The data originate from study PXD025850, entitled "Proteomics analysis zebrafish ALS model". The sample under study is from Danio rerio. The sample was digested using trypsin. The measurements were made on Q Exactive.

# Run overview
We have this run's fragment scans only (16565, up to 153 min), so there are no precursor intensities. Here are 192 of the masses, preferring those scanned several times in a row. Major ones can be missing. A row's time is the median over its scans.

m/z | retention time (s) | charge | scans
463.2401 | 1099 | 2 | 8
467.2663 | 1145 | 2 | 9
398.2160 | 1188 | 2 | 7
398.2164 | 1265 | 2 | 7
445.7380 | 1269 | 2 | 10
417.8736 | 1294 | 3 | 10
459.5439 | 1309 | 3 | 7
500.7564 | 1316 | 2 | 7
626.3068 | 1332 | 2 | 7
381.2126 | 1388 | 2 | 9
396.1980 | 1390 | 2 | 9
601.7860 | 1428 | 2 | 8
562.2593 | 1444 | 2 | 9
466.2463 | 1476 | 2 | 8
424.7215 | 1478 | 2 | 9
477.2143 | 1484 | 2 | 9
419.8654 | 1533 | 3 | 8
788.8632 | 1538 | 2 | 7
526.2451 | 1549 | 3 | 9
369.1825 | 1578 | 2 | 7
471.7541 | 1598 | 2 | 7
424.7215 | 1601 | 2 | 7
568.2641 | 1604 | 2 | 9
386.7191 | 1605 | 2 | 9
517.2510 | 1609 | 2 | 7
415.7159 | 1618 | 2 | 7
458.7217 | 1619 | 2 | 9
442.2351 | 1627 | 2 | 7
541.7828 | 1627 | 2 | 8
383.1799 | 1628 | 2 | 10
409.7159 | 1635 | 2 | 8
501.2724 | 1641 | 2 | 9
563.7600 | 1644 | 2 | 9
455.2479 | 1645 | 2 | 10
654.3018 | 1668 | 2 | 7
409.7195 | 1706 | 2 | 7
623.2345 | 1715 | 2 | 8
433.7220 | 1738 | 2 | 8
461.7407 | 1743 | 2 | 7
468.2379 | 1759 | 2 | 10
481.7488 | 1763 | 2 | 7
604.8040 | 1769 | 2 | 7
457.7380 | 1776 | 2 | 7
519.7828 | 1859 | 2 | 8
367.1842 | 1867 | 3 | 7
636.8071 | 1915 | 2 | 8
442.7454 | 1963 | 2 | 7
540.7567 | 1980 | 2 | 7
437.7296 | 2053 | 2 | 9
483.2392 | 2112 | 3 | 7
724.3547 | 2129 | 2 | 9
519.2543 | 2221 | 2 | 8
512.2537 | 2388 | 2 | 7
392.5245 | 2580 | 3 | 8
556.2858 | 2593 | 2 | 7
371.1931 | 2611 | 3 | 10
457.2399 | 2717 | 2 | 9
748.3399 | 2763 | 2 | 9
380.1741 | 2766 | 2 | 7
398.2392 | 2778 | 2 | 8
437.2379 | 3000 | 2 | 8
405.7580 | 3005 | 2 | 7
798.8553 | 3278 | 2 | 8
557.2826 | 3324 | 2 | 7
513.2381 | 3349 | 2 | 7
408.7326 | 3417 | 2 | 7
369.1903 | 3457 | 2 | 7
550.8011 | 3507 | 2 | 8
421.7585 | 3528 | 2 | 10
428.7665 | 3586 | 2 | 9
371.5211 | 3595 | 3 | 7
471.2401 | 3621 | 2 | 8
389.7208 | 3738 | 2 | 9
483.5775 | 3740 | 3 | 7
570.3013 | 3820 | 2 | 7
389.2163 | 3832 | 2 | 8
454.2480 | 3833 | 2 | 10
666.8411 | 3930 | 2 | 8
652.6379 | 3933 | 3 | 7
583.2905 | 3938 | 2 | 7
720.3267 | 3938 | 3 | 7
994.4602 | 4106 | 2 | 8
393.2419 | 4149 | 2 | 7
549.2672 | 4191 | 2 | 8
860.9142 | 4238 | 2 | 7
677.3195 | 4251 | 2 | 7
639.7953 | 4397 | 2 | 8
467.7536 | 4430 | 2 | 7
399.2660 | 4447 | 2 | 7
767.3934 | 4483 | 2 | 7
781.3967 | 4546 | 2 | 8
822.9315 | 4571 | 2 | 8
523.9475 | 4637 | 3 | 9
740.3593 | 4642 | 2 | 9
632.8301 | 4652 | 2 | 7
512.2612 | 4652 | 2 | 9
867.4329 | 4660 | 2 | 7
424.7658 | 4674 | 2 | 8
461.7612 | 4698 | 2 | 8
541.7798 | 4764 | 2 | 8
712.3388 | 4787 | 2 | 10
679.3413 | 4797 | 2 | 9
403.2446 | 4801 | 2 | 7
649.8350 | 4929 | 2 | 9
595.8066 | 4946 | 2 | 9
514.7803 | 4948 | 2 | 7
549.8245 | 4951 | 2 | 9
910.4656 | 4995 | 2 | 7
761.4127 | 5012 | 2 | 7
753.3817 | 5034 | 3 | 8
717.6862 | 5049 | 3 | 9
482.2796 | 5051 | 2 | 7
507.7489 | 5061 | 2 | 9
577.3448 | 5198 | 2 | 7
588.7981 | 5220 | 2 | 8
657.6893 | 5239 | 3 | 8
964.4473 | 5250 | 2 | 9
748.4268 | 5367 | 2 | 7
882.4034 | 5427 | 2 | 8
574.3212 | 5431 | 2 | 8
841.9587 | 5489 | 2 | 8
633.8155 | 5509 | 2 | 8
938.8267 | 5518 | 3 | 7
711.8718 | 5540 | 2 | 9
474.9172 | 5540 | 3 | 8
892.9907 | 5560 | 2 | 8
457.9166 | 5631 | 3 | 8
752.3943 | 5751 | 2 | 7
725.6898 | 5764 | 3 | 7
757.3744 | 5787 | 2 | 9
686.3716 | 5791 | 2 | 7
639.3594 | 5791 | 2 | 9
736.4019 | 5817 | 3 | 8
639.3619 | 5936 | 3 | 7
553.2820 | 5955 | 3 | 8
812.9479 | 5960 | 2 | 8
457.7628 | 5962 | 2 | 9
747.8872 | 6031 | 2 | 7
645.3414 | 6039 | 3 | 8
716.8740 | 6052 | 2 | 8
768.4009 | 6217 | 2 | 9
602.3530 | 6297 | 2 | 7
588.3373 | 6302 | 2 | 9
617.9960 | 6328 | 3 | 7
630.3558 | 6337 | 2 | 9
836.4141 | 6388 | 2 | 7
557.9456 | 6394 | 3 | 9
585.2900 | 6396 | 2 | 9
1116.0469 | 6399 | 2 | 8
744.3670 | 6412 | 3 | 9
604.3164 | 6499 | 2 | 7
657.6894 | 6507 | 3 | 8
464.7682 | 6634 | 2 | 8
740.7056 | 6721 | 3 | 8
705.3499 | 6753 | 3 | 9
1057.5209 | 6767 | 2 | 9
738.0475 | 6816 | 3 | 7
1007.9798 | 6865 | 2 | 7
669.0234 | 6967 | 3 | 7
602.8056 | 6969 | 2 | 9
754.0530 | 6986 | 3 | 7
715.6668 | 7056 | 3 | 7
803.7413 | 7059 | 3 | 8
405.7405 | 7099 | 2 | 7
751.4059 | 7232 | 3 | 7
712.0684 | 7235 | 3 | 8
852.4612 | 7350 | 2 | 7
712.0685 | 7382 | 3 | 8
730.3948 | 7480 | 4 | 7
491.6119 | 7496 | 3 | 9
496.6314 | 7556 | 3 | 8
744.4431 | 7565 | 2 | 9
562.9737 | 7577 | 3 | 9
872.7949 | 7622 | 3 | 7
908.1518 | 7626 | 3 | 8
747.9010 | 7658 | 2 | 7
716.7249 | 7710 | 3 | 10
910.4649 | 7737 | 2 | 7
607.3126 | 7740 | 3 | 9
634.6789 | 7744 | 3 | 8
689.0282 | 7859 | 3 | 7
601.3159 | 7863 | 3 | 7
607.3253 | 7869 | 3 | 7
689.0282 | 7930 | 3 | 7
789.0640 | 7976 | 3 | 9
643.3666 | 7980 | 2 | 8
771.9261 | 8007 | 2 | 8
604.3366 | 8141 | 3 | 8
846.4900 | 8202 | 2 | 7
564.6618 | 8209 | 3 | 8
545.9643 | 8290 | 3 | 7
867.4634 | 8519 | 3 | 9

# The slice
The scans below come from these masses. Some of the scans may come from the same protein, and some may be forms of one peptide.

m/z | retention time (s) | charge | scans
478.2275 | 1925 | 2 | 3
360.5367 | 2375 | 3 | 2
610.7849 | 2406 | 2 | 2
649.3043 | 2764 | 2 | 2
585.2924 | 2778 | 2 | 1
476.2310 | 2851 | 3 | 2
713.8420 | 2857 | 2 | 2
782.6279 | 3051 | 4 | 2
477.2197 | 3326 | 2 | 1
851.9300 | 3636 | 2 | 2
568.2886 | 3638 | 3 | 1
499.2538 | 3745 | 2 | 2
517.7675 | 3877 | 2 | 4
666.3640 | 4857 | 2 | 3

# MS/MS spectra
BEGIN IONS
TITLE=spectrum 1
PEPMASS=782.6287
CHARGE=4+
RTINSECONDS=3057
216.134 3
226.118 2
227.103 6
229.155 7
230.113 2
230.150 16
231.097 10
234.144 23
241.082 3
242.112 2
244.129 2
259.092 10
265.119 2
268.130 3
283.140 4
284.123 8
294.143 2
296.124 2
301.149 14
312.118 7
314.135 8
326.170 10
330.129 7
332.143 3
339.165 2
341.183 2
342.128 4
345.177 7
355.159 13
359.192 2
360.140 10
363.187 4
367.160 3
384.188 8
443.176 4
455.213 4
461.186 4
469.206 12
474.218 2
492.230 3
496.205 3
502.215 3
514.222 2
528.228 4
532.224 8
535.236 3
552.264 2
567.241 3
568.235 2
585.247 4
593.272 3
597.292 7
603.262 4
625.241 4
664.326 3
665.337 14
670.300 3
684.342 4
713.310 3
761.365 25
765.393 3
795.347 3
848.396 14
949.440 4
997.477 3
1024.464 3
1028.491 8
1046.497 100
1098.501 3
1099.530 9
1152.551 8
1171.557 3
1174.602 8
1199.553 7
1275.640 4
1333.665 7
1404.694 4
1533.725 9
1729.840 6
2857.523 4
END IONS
Leading candidate: AQTTEEAAKPEQNPVEETKPTSPATEESK (almost certain, 99%)
Matched peaks: 234.144 y2, 363.187 y3, 492.230 y4, 593.272 y5, 761.365 y7, 848.396 y8, 949.440 y9, 1046.497 y10, 1174.602 y11, 1275.640 y12, 1404.694 y13, 1533.725 y14, 1729.840 y16, 1099.530 y20++, 301.149 b3, 216.134 y2-H2O, 345.177 y3-H2O, 474.218 y4-H2O, 1028.491 y10-H2O, 283.140 b3-H2O, 284.123 b3-NH3, 384.188 b4-H2O, 514.222 b5-NH3, 713.310 b7-H2O, 227.103 int(PE), 230.113 int(QT), 230.150 int(TK), 231.097 int(TE), 241.082 int(EE-H2O), 259.092 int(EE), 312.118 int(EEA-H2O), 314.135 int(TTE-H2O), 326.170 int(PVE), 330.129 int(EEA), 332.143 int(TTE), 341.183 int(ETK-H2O), 342.128 int(TEE-H2O), 355.159 int(PEQ), 359.192 int(ETK), 360.140 int(TEE), 455.213 int(PVEE), 461.186 int(TTEE), 469.206 int(PEQN), 528.228 int(PATEE)

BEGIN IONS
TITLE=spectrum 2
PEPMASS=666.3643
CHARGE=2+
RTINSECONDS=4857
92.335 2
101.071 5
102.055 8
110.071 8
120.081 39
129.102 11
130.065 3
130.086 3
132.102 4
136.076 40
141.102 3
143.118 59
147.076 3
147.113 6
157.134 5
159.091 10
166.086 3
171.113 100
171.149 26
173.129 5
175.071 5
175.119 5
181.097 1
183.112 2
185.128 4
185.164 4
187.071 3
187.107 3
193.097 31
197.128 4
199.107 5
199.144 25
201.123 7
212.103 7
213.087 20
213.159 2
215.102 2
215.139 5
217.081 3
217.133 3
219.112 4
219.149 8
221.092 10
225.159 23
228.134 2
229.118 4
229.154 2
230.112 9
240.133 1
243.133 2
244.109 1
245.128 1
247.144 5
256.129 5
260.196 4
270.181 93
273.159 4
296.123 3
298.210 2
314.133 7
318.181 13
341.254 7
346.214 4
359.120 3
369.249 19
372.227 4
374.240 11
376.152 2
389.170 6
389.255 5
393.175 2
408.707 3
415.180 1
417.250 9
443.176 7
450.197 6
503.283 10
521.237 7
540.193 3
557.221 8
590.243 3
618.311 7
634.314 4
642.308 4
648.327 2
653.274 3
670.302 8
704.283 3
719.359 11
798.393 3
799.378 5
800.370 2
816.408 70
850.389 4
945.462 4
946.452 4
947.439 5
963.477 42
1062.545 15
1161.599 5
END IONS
Leading candidate: AVVVFPTDENLK (almost certain, 99%)
Matched peaks: 147.113 y1, 260.196 y2, 374.240 y3, 503.283 y4, 618.311 y5, 719.359 y6, 816.408 y7, 408.707 y7++, 963.477 y8, 1062.545 y9, 171.113 b2, 270.181 b3, 369.249 b4, 129.102 y1-H2O, 130.086 y1-NH3, 798.393 y7-H2O, 799.378 y7-NH3, 945.462 y8-H2O, 946.452 y8-NH3, 143.118 a2, 341.254 a4, 171.149 int(VV-CO), 181.097 int(PT-H2O), 199.107 int(PT), 199.144 int(VV), 217.081 int(TD), 217.133 int(FP-CO), 219.149 int(VF-CO), 228.134 int(NL), 245.128 int(FP), 247.144 int(VF), 296.123 int(PTD-H2O), 298.210 int(VVV), 314.133 int(PTD), 346.214 int(VVF), 359.120 int(DEN), 443.176 int(PTDE), 557.221 int(PTDEN), 670.302 int(PTDENL), 102.055 immonium E, 120.081 immonium F

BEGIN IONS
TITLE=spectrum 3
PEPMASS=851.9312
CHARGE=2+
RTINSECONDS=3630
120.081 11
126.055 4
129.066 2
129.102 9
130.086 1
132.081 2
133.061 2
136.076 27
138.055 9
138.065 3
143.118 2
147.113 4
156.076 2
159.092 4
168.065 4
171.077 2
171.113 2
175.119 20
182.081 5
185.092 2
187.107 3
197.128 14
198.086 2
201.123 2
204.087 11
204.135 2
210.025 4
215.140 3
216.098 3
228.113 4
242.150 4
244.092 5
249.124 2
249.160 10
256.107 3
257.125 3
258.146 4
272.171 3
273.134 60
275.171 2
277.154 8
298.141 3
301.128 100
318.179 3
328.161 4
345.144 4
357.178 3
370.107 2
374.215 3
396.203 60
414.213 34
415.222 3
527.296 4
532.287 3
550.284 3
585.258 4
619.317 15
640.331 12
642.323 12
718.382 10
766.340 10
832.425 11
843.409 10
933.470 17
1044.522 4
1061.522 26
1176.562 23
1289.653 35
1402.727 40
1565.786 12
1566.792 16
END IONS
Leading candidate: HYILDQTNVSSAAQR (almost certain, 99%)
Matched peaks: 175.119 y1, 374.215 y3, 532.287 y5, 619.317 y6, 718.382 y7, 832.425 y8, 933.470 y9, 1061.522 y10, 1176.562 y11, 1289.653 y12, 1402.727 y13, 1565.786 y14, 301.128 b2, 414.213 b3, 527.296 b4, 642.323 b5, 396.203 b3-H2O, 273.134 a2, 843.409 prec-NH3++, 187.107 int(VS), 198.086 int(TN-H2O), 216.098 int(TN), 244.092 int(DQ), 249.160 int(YI-CO), 277.154 int(YI), 357.178 int(LDQ), 136.076 immonium Y, 1566.792 y14 M+1

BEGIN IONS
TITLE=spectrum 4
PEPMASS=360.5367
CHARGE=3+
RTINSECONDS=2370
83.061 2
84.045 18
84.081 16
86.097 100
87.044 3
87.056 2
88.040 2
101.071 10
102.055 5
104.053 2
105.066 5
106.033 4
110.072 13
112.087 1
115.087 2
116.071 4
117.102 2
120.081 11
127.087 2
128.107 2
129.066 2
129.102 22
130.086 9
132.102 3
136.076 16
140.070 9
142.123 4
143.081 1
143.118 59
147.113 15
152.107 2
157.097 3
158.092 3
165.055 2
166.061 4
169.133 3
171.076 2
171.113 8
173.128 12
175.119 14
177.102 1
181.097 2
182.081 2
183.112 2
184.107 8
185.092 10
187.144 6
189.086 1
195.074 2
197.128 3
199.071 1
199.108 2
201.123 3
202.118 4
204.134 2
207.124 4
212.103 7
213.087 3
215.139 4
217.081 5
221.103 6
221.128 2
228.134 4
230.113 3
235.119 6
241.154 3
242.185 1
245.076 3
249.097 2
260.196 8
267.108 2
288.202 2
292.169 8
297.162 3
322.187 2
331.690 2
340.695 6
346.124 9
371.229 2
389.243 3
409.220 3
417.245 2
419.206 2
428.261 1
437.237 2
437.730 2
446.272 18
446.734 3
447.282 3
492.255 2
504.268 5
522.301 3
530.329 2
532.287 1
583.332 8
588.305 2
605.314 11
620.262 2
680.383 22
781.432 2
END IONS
Leading candidate: AVQTPHGTIR (almost certain, 99%)
Matched peaks: 175.119 y1, 288.202 y2, 446.272 y4, 583.332 y5, 292.169 y5++, 680.383 y6, 340.695 y6++, 781.432 y7, 171.113 b2, 158.092 y1-NH3, 428.261 y4-H2O, 331.690 y6-H2O++, 446.734 y8-NH3++, 143.118 a2, 181.097 int(TP-H2O), 187.144 int(TI-CO), 197.128 int(TI-H2O), 199.108 int(TP), 202.118 int(QT-CO), 207.124 int(PH-CO), 212.103 int(QT-H2O), 215.139 int(TI), 228.134 int(VQ), 230.113 int(QT), 235.119 int(PH), 409.220 int(HGTI), 84.045 immonium Q-NH3, 86.097 immonium L/I, 101.071 immonium Q, 110.072 immonium H, 112.087 immonium R-NH3

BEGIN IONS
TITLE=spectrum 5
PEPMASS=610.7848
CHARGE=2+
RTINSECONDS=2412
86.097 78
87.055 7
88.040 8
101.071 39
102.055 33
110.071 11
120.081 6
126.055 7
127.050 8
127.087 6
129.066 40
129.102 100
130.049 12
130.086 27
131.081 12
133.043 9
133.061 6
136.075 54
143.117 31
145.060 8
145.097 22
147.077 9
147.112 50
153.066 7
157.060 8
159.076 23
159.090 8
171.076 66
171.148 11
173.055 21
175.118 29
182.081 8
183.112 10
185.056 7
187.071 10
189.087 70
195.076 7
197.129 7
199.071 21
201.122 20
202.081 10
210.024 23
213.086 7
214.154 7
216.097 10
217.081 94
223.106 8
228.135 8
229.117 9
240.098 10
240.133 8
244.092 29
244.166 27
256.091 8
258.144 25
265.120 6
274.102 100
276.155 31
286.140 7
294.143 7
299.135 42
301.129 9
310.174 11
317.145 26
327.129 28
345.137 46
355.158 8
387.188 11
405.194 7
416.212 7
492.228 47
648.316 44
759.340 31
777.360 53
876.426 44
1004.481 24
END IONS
Leading candidate: TDGAVEGVSEEK (almost certain, 99%)
Matched peaks: 147.112 y1, 276.155 y2, 405.194 y3, 492.228 y4, 648.316 y6, 777.360 y7, 876.426 y8, 1004.481 y10, 217.081 b2, 274.102 b3, 345.137 b4, 129.102 y1-H2O, 130.086 y1-NH3, 258.144 y2-H2O, 387.188 y3-H2O, 759.340 y7-H2O, 199.071 b2-H2O, 256.091 b3-H2O, 327.129 b4-H2O, 189.087 a2, 317.145 a4, 101.071 int(GA-CO), 129.066 int(GA), 145.060 int(DG-CO), 159.076 int(EG-CO), 173.055 int(DG), 187.071 int(EG), 201.122 int(VE-CO), 228.135 int(GAV), 229.117 int(VE), 244.092 int(DGA), 286.140 int(VEG), 88.040 immonium D, 102.055 immonium E

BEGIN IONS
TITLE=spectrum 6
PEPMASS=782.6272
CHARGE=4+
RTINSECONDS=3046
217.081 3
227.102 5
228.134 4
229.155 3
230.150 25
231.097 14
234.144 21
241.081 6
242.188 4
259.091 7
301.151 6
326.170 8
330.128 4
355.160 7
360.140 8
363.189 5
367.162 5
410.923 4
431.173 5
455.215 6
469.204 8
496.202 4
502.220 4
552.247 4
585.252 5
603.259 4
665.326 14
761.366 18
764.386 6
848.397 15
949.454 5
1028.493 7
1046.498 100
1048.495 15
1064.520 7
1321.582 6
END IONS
Same precursor as scan 1 and at about the same time. The peaks in common include scan 1's b3, y2, y3, y7, y8, y9 and y10.
Leading candidate: AQTTEEAAKPEQNPVEETKPTSPATEESK (highly likely, 90%)
Matched peaks: 234.144 y2, 363.189 y3, 761.366 y7, 848.397 y8, 949.454 y9, 1046.498 y10, 301.151 b3, 1028.493 y10-H2O, 217.081 int(ES), 227.102 int(PE), 230.150 int(TK), 231.097 int(TE), 241.081 int(EE-H2O), 259.091 int(EE), 326.170 int(PVE), 330.128 int(EEA), 355.160 int(PEQ), 360.140 int(TEE), 431.173 int(TEEA), 455.215 int(PVEE), 469.204 int(PEQN), 665.326 int(PEQNPV)

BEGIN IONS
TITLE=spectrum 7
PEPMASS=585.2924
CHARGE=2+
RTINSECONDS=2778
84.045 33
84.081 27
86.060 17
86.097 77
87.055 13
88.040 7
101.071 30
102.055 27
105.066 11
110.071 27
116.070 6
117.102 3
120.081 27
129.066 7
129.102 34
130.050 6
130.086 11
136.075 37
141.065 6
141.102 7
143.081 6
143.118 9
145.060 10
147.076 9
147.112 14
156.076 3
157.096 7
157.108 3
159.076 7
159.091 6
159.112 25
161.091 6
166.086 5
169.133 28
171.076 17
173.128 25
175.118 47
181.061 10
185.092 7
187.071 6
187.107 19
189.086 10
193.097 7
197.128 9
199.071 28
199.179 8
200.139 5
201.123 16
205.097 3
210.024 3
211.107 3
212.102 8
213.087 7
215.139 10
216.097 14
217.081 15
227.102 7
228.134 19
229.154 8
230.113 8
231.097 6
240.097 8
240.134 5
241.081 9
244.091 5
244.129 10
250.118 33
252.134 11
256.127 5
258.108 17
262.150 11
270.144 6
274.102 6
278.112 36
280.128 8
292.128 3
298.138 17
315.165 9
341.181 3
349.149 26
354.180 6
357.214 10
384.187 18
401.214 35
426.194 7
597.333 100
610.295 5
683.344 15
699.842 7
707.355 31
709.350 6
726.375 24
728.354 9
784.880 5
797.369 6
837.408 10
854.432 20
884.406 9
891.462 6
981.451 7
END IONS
Leading candidate: ESVQEPVPER (almost certain, 99%)
Matched peaks: 175.118 y1, 401.214 y3, 597.333 y5, 726.375 y6, 854.432 y7, 217.081 b2, 157.108 y1-H2O, 384.187 y3-NH3, 709.350 y6-NH3, 837.408 y7-NH3, 199.071 b2-H2O, 298.138 b3-H2O, 426.194 b4-H2O, 102.055 a1, 189.086 a2, 315.165 int(SVQ), 84.045 immonium E-H2O, 101.071 immonium Q

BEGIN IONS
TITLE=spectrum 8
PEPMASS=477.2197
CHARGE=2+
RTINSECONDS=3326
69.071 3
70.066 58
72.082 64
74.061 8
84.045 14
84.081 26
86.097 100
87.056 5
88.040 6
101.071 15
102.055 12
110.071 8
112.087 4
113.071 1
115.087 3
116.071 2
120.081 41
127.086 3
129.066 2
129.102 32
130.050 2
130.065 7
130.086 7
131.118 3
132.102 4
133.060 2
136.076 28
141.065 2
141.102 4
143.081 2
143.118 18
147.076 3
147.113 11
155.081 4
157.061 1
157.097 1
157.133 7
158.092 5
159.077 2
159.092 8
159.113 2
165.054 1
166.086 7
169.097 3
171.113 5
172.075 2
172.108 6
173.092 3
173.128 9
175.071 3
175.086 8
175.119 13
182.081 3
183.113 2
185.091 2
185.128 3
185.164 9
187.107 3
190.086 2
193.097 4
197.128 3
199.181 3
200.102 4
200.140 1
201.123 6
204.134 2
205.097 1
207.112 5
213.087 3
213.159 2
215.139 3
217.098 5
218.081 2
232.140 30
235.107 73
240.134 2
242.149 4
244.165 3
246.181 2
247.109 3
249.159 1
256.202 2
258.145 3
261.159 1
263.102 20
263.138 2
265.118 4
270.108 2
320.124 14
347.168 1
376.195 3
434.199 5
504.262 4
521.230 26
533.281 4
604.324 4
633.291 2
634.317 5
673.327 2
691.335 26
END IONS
Leading candidate: FDLGSGSDR (highly likely, 85%); FDGLSGSDR (less likely, 5%)
Two adjacent residues could be the other way round.
Matched peaks, assuming the first: 175.119 y1, 434.199 y4, 521.230 y5, 691.335 y7, 263.102 b2, 158.092 y1-NH3, 673.327 y7-H2O, 235.107 a2, 240.134 int(LGS-H2O), 258.145 int(LGS), 86.097 immonium L/I, 88.040 immonium D, 112.087 immonium R-NH3, 120.081 immonium F

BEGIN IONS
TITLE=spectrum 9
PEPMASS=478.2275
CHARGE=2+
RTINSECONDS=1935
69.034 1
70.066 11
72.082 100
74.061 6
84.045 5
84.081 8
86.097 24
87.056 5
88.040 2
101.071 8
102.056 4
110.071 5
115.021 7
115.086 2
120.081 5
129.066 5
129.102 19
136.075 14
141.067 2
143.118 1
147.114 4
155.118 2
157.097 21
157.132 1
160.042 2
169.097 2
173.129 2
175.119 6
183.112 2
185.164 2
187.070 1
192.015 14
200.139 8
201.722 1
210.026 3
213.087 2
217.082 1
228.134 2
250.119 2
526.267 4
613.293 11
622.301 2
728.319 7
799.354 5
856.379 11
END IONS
Leading candidate: VGADSTSYR (almost certain, 99%)
Matched peaks: 175.119 y1, 613.293 y5, 728.319 y6, 799.354 y7, 856.379 y8, 157.097 b2, 228.134 b3, 129.102 a2, 200.139 a3, 101.071 int(GA-CO), 129.066 int(GA), 187.070 int(AD), 72.082 immonium V, 74.061 immonium T, 88.040 immonium D, 136.075 immonium Y

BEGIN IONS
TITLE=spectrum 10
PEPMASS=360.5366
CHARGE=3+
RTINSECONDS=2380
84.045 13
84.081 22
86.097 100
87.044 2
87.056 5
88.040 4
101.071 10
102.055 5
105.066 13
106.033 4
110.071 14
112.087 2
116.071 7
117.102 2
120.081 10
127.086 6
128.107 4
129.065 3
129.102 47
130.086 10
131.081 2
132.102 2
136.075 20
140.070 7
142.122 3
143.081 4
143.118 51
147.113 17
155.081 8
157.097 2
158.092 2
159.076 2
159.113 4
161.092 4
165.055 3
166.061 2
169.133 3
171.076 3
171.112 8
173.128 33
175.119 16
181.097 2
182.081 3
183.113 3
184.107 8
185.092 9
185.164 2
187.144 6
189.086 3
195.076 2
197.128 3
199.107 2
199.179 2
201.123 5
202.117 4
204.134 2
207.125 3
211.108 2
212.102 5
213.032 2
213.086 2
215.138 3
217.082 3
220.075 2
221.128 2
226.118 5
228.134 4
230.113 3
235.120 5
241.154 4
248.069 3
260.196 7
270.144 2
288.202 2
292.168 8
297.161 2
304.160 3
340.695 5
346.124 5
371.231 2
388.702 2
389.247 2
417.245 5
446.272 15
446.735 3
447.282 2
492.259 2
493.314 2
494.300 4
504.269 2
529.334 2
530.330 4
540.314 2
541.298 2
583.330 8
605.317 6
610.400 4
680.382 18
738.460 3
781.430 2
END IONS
The same precursor as scan 4 and at about the same time. Recurring here: that scan's y1, y2, y4, y5, y5++, y6, y6++ and y7.
Leading candidate: AVQTPHGTIR (almost certain, 99%)
Matched peaks: 175.119 y1, 288.202 y2, 389.247 y3, 446.272 y4, 583.330 y5, 292.168 y5++, 680.382 y6, 340.695 y6++, 781.430 y7, 171.112 b2, 158.092 y1-NH3, 446.735 y8-NH3++, 143.118 a2, 84.045 immonium Q-NH3, 86.097 immonium L/I, 101.071 immonium Q, 110.071 immonium H, 112.087 immonium R-NH3

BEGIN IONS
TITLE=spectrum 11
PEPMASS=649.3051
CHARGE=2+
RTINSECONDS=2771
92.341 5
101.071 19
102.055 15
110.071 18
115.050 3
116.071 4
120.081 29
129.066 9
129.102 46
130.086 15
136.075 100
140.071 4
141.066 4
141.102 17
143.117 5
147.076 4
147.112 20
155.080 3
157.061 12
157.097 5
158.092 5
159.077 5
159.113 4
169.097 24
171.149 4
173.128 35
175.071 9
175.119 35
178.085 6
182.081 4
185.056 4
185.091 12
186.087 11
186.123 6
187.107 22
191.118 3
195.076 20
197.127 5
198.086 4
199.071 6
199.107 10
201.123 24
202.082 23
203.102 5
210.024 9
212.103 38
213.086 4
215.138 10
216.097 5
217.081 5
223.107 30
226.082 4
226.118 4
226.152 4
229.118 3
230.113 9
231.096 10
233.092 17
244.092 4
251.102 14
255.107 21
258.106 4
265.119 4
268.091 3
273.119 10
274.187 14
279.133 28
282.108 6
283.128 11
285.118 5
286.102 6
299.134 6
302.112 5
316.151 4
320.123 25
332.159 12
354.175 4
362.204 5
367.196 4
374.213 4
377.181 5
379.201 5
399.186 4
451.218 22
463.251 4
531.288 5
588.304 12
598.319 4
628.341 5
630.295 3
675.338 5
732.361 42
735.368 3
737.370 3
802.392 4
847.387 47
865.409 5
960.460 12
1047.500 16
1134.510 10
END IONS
Leading candidate: YSSLDGSGQEVR (almost certain, 99%)
Matched peaks: 175.119 y1, 274.187 y2, 531.288 y4, 588.304 y5, 675.338 y6, 732.361 y7, 847.387 y8, 960.460 y9, 1047.500 y10, 251.102 b2, 451.218 b4, 158.092 y1-NH3, 233.092 b2-H2O, 320.123 b3-H2O, 223.107 a2, 202.082 int(GSG), 255.107 int(SGQ-H2O), 273.119 int(SGQ), 316.151 int(SLD), 101.071 immonium Q, 102.055 immonium E, 136.075 immonium Y

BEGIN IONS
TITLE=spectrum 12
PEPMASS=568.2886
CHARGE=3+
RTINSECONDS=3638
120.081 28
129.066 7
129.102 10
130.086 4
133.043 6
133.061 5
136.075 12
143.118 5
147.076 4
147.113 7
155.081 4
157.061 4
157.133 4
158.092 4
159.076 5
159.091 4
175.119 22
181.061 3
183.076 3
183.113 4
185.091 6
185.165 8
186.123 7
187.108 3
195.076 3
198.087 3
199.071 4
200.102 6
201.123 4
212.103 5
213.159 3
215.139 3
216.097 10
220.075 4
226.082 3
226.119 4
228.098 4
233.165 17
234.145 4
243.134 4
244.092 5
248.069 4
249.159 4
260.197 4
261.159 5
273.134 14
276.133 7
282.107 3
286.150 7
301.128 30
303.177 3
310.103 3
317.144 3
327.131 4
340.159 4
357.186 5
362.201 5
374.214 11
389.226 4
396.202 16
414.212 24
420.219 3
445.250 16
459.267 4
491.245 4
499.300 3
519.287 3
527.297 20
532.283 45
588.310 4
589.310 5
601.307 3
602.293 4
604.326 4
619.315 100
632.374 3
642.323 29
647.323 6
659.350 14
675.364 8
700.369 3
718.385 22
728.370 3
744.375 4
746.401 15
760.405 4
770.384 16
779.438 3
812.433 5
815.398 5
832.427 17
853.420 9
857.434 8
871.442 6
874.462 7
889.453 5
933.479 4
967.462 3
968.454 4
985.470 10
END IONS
The same neutral mass as scan 3, at another charge and at about the same time. The peaks in common include that scan's b5, y1, y3, y5, y6, y7, y8 and y9.
Leading candidate: HYILDQTNVSSAAQR (almost certain, 99%)
Matched peaks: 175.119 y1, 303.177 y2, 374.214 y3, 445.250 y4, 532.283 y5, 619.315 y6, 718.385 y7, 832.427 y8, 933.479 y9, 301.128 b2, 414.212 b3, 527.297 b4, 642.323 b5, 770.384 b6, 985.470 b8, 158.092 y1-NH3, 286.150 y2-NH3, 357.186 y3-NH3, 601.307 y6-H2O, 602.293 y6-NH3, 700.369 y7-H2O, 815.398 y8-NH3, 396.202 b3-H2O, 853.420 b7-H2O, 967.462 b8-H2O, 968.454 b8-NH3, 273.134 a2, 499.300 a4, 159.076 int(SA), 187.108 int(VS), 198.087 int(TN-H2O), 200.102 int(AQ), 216.097 int(TN), 244.092 int(DQ), 317.144 int(SSAA), 136.075 immonium Y

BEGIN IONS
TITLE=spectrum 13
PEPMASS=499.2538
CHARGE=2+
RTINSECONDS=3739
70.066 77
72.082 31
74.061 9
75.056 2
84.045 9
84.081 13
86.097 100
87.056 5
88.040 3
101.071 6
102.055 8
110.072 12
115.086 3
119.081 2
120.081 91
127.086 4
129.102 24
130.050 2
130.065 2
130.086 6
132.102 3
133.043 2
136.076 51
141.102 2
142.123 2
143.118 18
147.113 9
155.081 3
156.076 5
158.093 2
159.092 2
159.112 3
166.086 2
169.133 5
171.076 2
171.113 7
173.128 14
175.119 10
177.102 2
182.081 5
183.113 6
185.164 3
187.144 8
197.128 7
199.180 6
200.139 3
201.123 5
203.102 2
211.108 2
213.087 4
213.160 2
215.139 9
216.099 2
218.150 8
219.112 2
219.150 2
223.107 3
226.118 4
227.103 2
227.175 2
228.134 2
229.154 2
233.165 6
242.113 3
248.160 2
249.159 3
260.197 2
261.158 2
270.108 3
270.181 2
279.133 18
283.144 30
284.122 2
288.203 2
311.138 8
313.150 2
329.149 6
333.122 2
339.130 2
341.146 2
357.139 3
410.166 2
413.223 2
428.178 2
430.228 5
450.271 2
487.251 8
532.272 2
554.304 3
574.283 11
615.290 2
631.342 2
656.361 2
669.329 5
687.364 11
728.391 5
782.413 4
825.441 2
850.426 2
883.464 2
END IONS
Leading candidate: FYLSGPDAK (almost certain, 99%)
Matched peaks: 147.113 y1, 218.150 y2, 430.228 y4, 487.251 y5, 574.283 y6, 687.364 y7, 850.426 y8, 311.138 b2, 129.102 y1-H2O, 130.086 y1-NH3, 200.139 y2-H2O, 201.123 y2-NH3, 279.133 y6-NH3++, 283.144 a2, 127.086 int(GP-CO), 155.081 int(GP), 213.087 int(PD), 242.113 int(SGP), 270.108 int(GPD), 284.122 int(PDA), 341.146 int(GPDA), 357.139 int(SGPD), 70.066 immonium P, 84.081 immonium K-NH3, 86.097 immonium L/I, 88.040 immonium D, 120.081 immonium F, 136.076 immonium Y

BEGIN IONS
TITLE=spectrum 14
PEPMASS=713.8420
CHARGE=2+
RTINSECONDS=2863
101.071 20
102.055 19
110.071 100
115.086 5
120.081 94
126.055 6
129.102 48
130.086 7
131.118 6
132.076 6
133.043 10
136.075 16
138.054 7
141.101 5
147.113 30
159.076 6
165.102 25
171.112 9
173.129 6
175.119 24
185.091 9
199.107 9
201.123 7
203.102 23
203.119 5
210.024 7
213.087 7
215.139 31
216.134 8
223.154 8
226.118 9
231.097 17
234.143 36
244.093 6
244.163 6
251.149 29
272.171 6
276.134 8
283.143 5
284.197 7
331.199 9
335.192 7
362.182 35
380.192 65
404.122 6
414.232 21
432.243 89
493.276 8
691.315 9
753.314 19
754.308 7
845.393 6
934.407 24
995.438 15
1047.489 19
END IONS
Leading candidate: EIHLNESGDPTSK (almost certain, 99%)
Matched peaks: 147.113 y1, 234.143 y2, 335.192 y3, 432.243 y4, 691.315 y7, 934.407 y9, 1047.489 y10, 380.192 b3, 493.276 b4, 995.438 b9, 129.102 y1-H2O, 130.086 y1-NH3, 216.134 y2-H2O, 414.232 y4-H2O, 362.182 b3-H2O, 102.055 a1, 215.139 a2, 171.112 int(PT-CO), 185.091 int(DP-CO), 199.107 int(PT), 213.087 int(DP), 223.154 int(IH-CO), 244.093 int(NE), 251.149 int(IH), 110.071 immonium H

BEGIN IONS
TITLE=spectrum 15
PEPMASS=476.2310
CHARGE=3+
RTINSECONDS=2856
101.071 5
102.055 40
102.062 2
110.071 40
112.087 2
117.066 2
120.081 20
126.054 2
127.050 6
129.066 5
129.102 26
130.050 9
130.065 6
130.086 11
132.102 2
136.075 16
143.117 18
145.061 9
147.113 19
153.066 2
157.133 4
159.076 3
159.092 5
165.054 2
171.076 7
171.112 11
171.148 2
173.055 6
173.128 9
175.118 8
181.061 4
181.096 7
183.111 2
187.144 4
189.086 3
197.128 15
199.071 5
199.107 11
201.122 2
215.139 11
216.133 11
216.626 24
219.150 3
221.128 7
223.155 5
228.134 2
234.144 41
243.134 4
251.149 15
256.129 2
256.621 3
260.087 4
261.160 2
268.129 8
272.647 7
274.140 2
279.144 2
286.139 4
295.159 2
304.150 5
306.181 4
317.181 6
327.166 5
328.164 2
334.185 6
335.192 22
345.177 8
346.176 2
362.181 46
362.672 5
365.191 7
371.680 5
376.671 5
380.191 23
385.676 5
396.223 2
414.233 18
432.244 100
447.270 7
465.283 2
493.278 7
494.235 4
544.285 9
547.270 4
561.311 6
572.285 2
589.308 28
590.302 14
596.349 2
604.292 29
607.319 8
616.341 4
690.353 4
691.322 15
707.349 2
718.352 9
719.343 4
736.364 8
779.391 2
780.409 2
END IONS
The same neutral mass as scan 14, at another charge and at about the same time. Shared peaks include scan 14's b3, b4, y1, y2, y3, y4 and y7.
Leading candidate: EIHLNESGDPTSK (almost certain, 99%)
Matched peaks: 147.113 y1, 234.144 y2, 335.192 y3, 432.244 y4, 216.626 y4++, 547.270 y5, 274.140 y5++, 604.292 y6, 691.322 y7, 243.134 b2, 380.191 b3, 493.278 b4, 607.319 b5, 736.364 b6, 129.102 y1-H2O, 130.086 y1-NH3, 216.133 y2-H2O, 317.181 y3-H2O, 159.092 y3-H2O++, 414.233 y4-H2O, 362.181 b3-H2O, 589.308 b5-H2O, 295.159 b5-H2O++, 718.352 b6-H2O, 102.055 a1, 215.139 a2, 465.283 a4, 117.066 int(SG-CO), 127.050 int(SG-H2O), 145.061 int(SG), 171.076 int(TS-H2O), 171.112 int(PT-CO), 173.055 int(GD), 181.096 int(PT-H2O), 189.086 int(TS), 199.107 int(PT), 223.155 int(IH-CO), 228.134 int(LN), 251.149 int(IH), 260.087 int(SGD), 268.129 int(PTS-H2O), 286.139 int(PTS), 365.191 int(HLN), 494.235 int(HLNE), 110.071 immonium H

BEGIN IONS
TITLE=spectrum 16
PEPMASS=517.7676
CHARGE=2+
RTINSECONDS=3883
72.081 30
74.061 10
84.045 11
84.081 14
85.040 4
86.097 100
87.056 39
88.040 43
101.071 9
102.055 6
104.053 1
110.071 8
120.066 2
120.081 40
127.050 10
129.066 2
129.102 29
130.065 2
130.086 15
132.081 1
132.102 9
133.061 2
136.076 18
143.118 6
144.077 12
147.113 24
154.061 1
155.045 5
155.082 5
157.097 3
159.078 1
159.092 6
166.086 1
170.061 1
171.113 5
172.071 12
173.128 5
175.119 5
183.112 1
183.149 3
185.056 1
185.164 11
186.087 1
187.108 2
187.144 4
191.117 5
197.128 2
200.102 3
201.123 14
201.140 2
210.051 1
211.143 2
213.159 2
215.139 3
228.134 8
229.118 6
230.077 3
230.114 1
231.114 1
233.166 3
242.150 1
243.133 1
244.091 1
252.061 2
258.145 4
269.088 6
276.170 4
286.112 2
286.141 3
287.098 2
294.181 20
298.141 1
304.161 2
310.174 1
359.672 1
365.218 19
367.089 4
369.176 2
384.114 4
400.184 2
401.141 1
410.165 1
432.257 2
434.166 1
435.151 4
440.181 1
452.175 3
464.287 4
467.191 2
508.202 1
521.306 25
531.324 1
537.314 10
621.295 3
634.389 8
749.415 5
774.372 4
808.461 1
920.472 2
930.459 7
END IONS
Leading candidate: NGNDLGVAFK (almost certain, 99%)
Matched peaks: 147.113 y1, 294.181 y2, 365.218 y3, 464.287 y4, 521.306 y5, 634.389 y6, 749.415 y7, 920.472 y9, 172.071 b2, 286.112 b3, 401.141 b4, 129.102 y1-H2O, 130.086 y1-NH3, 276.170 y2-H2O, 154.061 b2-H2O, 155.045 b2-NH3, 269.088 b3-NH3, 384.114 b4-NH3, 87.056 a1, 144.077 a2, 143.118 int(LG-CO), 157.097 int(GV), 171.113 int(LG), 201.123 int(DL-CO), 228.134 int(GVA), 229.118 int(DL), 230.077 int(ND), 286.141 int(DLG), 287.098 int(GND), 400.184 int(GNDL), 72.081 immonium V, 84.081 immonium K-NH3, 86.097 immonium L/I, 88.040 immonium D, 120.081 immonium F

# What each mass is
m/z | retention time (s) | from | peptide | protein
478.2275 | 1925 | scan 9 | VGADSTSYR | tnn
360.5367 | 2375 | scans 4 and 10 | AVQTPHGTIR | sardh
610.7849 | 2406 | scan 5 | TDGAVEGVSEEK | marcksa
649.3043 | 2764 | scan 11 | YSSLDGSGQEVR | tnn
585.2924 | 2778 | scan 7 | ESVQEPVPER | si:ch73-366l1.5
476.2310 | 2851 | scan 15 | EIHLNESGDPTSK | seta
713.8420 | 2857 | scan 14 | EIHLNESGDPTSK | seta
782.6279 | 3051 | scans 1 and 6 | AQTTEEAAKPEQNPVEETKPTSPATEESK | marcksa
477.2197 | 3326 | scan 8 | FDLGSGSDR | tnn
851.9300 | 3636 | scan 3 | HYILDQTNVSSAAQR | hnrnpub
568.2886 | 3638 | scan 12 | HYILDQTNVSSAAQR | hnrnpub
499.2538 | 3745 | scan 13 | FYLSGPDAK | sardh
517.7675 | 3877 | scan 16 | NGNDLGVAFK | hnrnpub
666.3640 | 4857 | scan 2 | AVVVFPTDENLK | hnrnpub

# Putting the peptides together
- Scans 1, 5 and 6: 2 peptides of Myristoylated alanine-rich C-kinase substrate (marcksa, G4XPM4). These scans cover residues 154-194 of its 236 residues.
- Scans 2, 3, 12 and 16: 3 peptides of Heterogeneous nuclear ribonucleoprotein U (hnrnpub, Q5RHQ7). These scans cover residues 341-350, 493-507 and 520-531 of its 796 residues.
- Scans 4, 10 and 13: 2 peptides of Sarcosine dehydrogenase, mitochondrial isoform X1 (sardh, A0AC58GJ37). These scans cover residues 251-260 and 576-584 of its 924 residues.
- Scans 8, 9 and 11: 3 peptides of Tenascin N (tnn, F1QSR3). These scans cover residues 556-576 and 888-896 of its 1020 residues.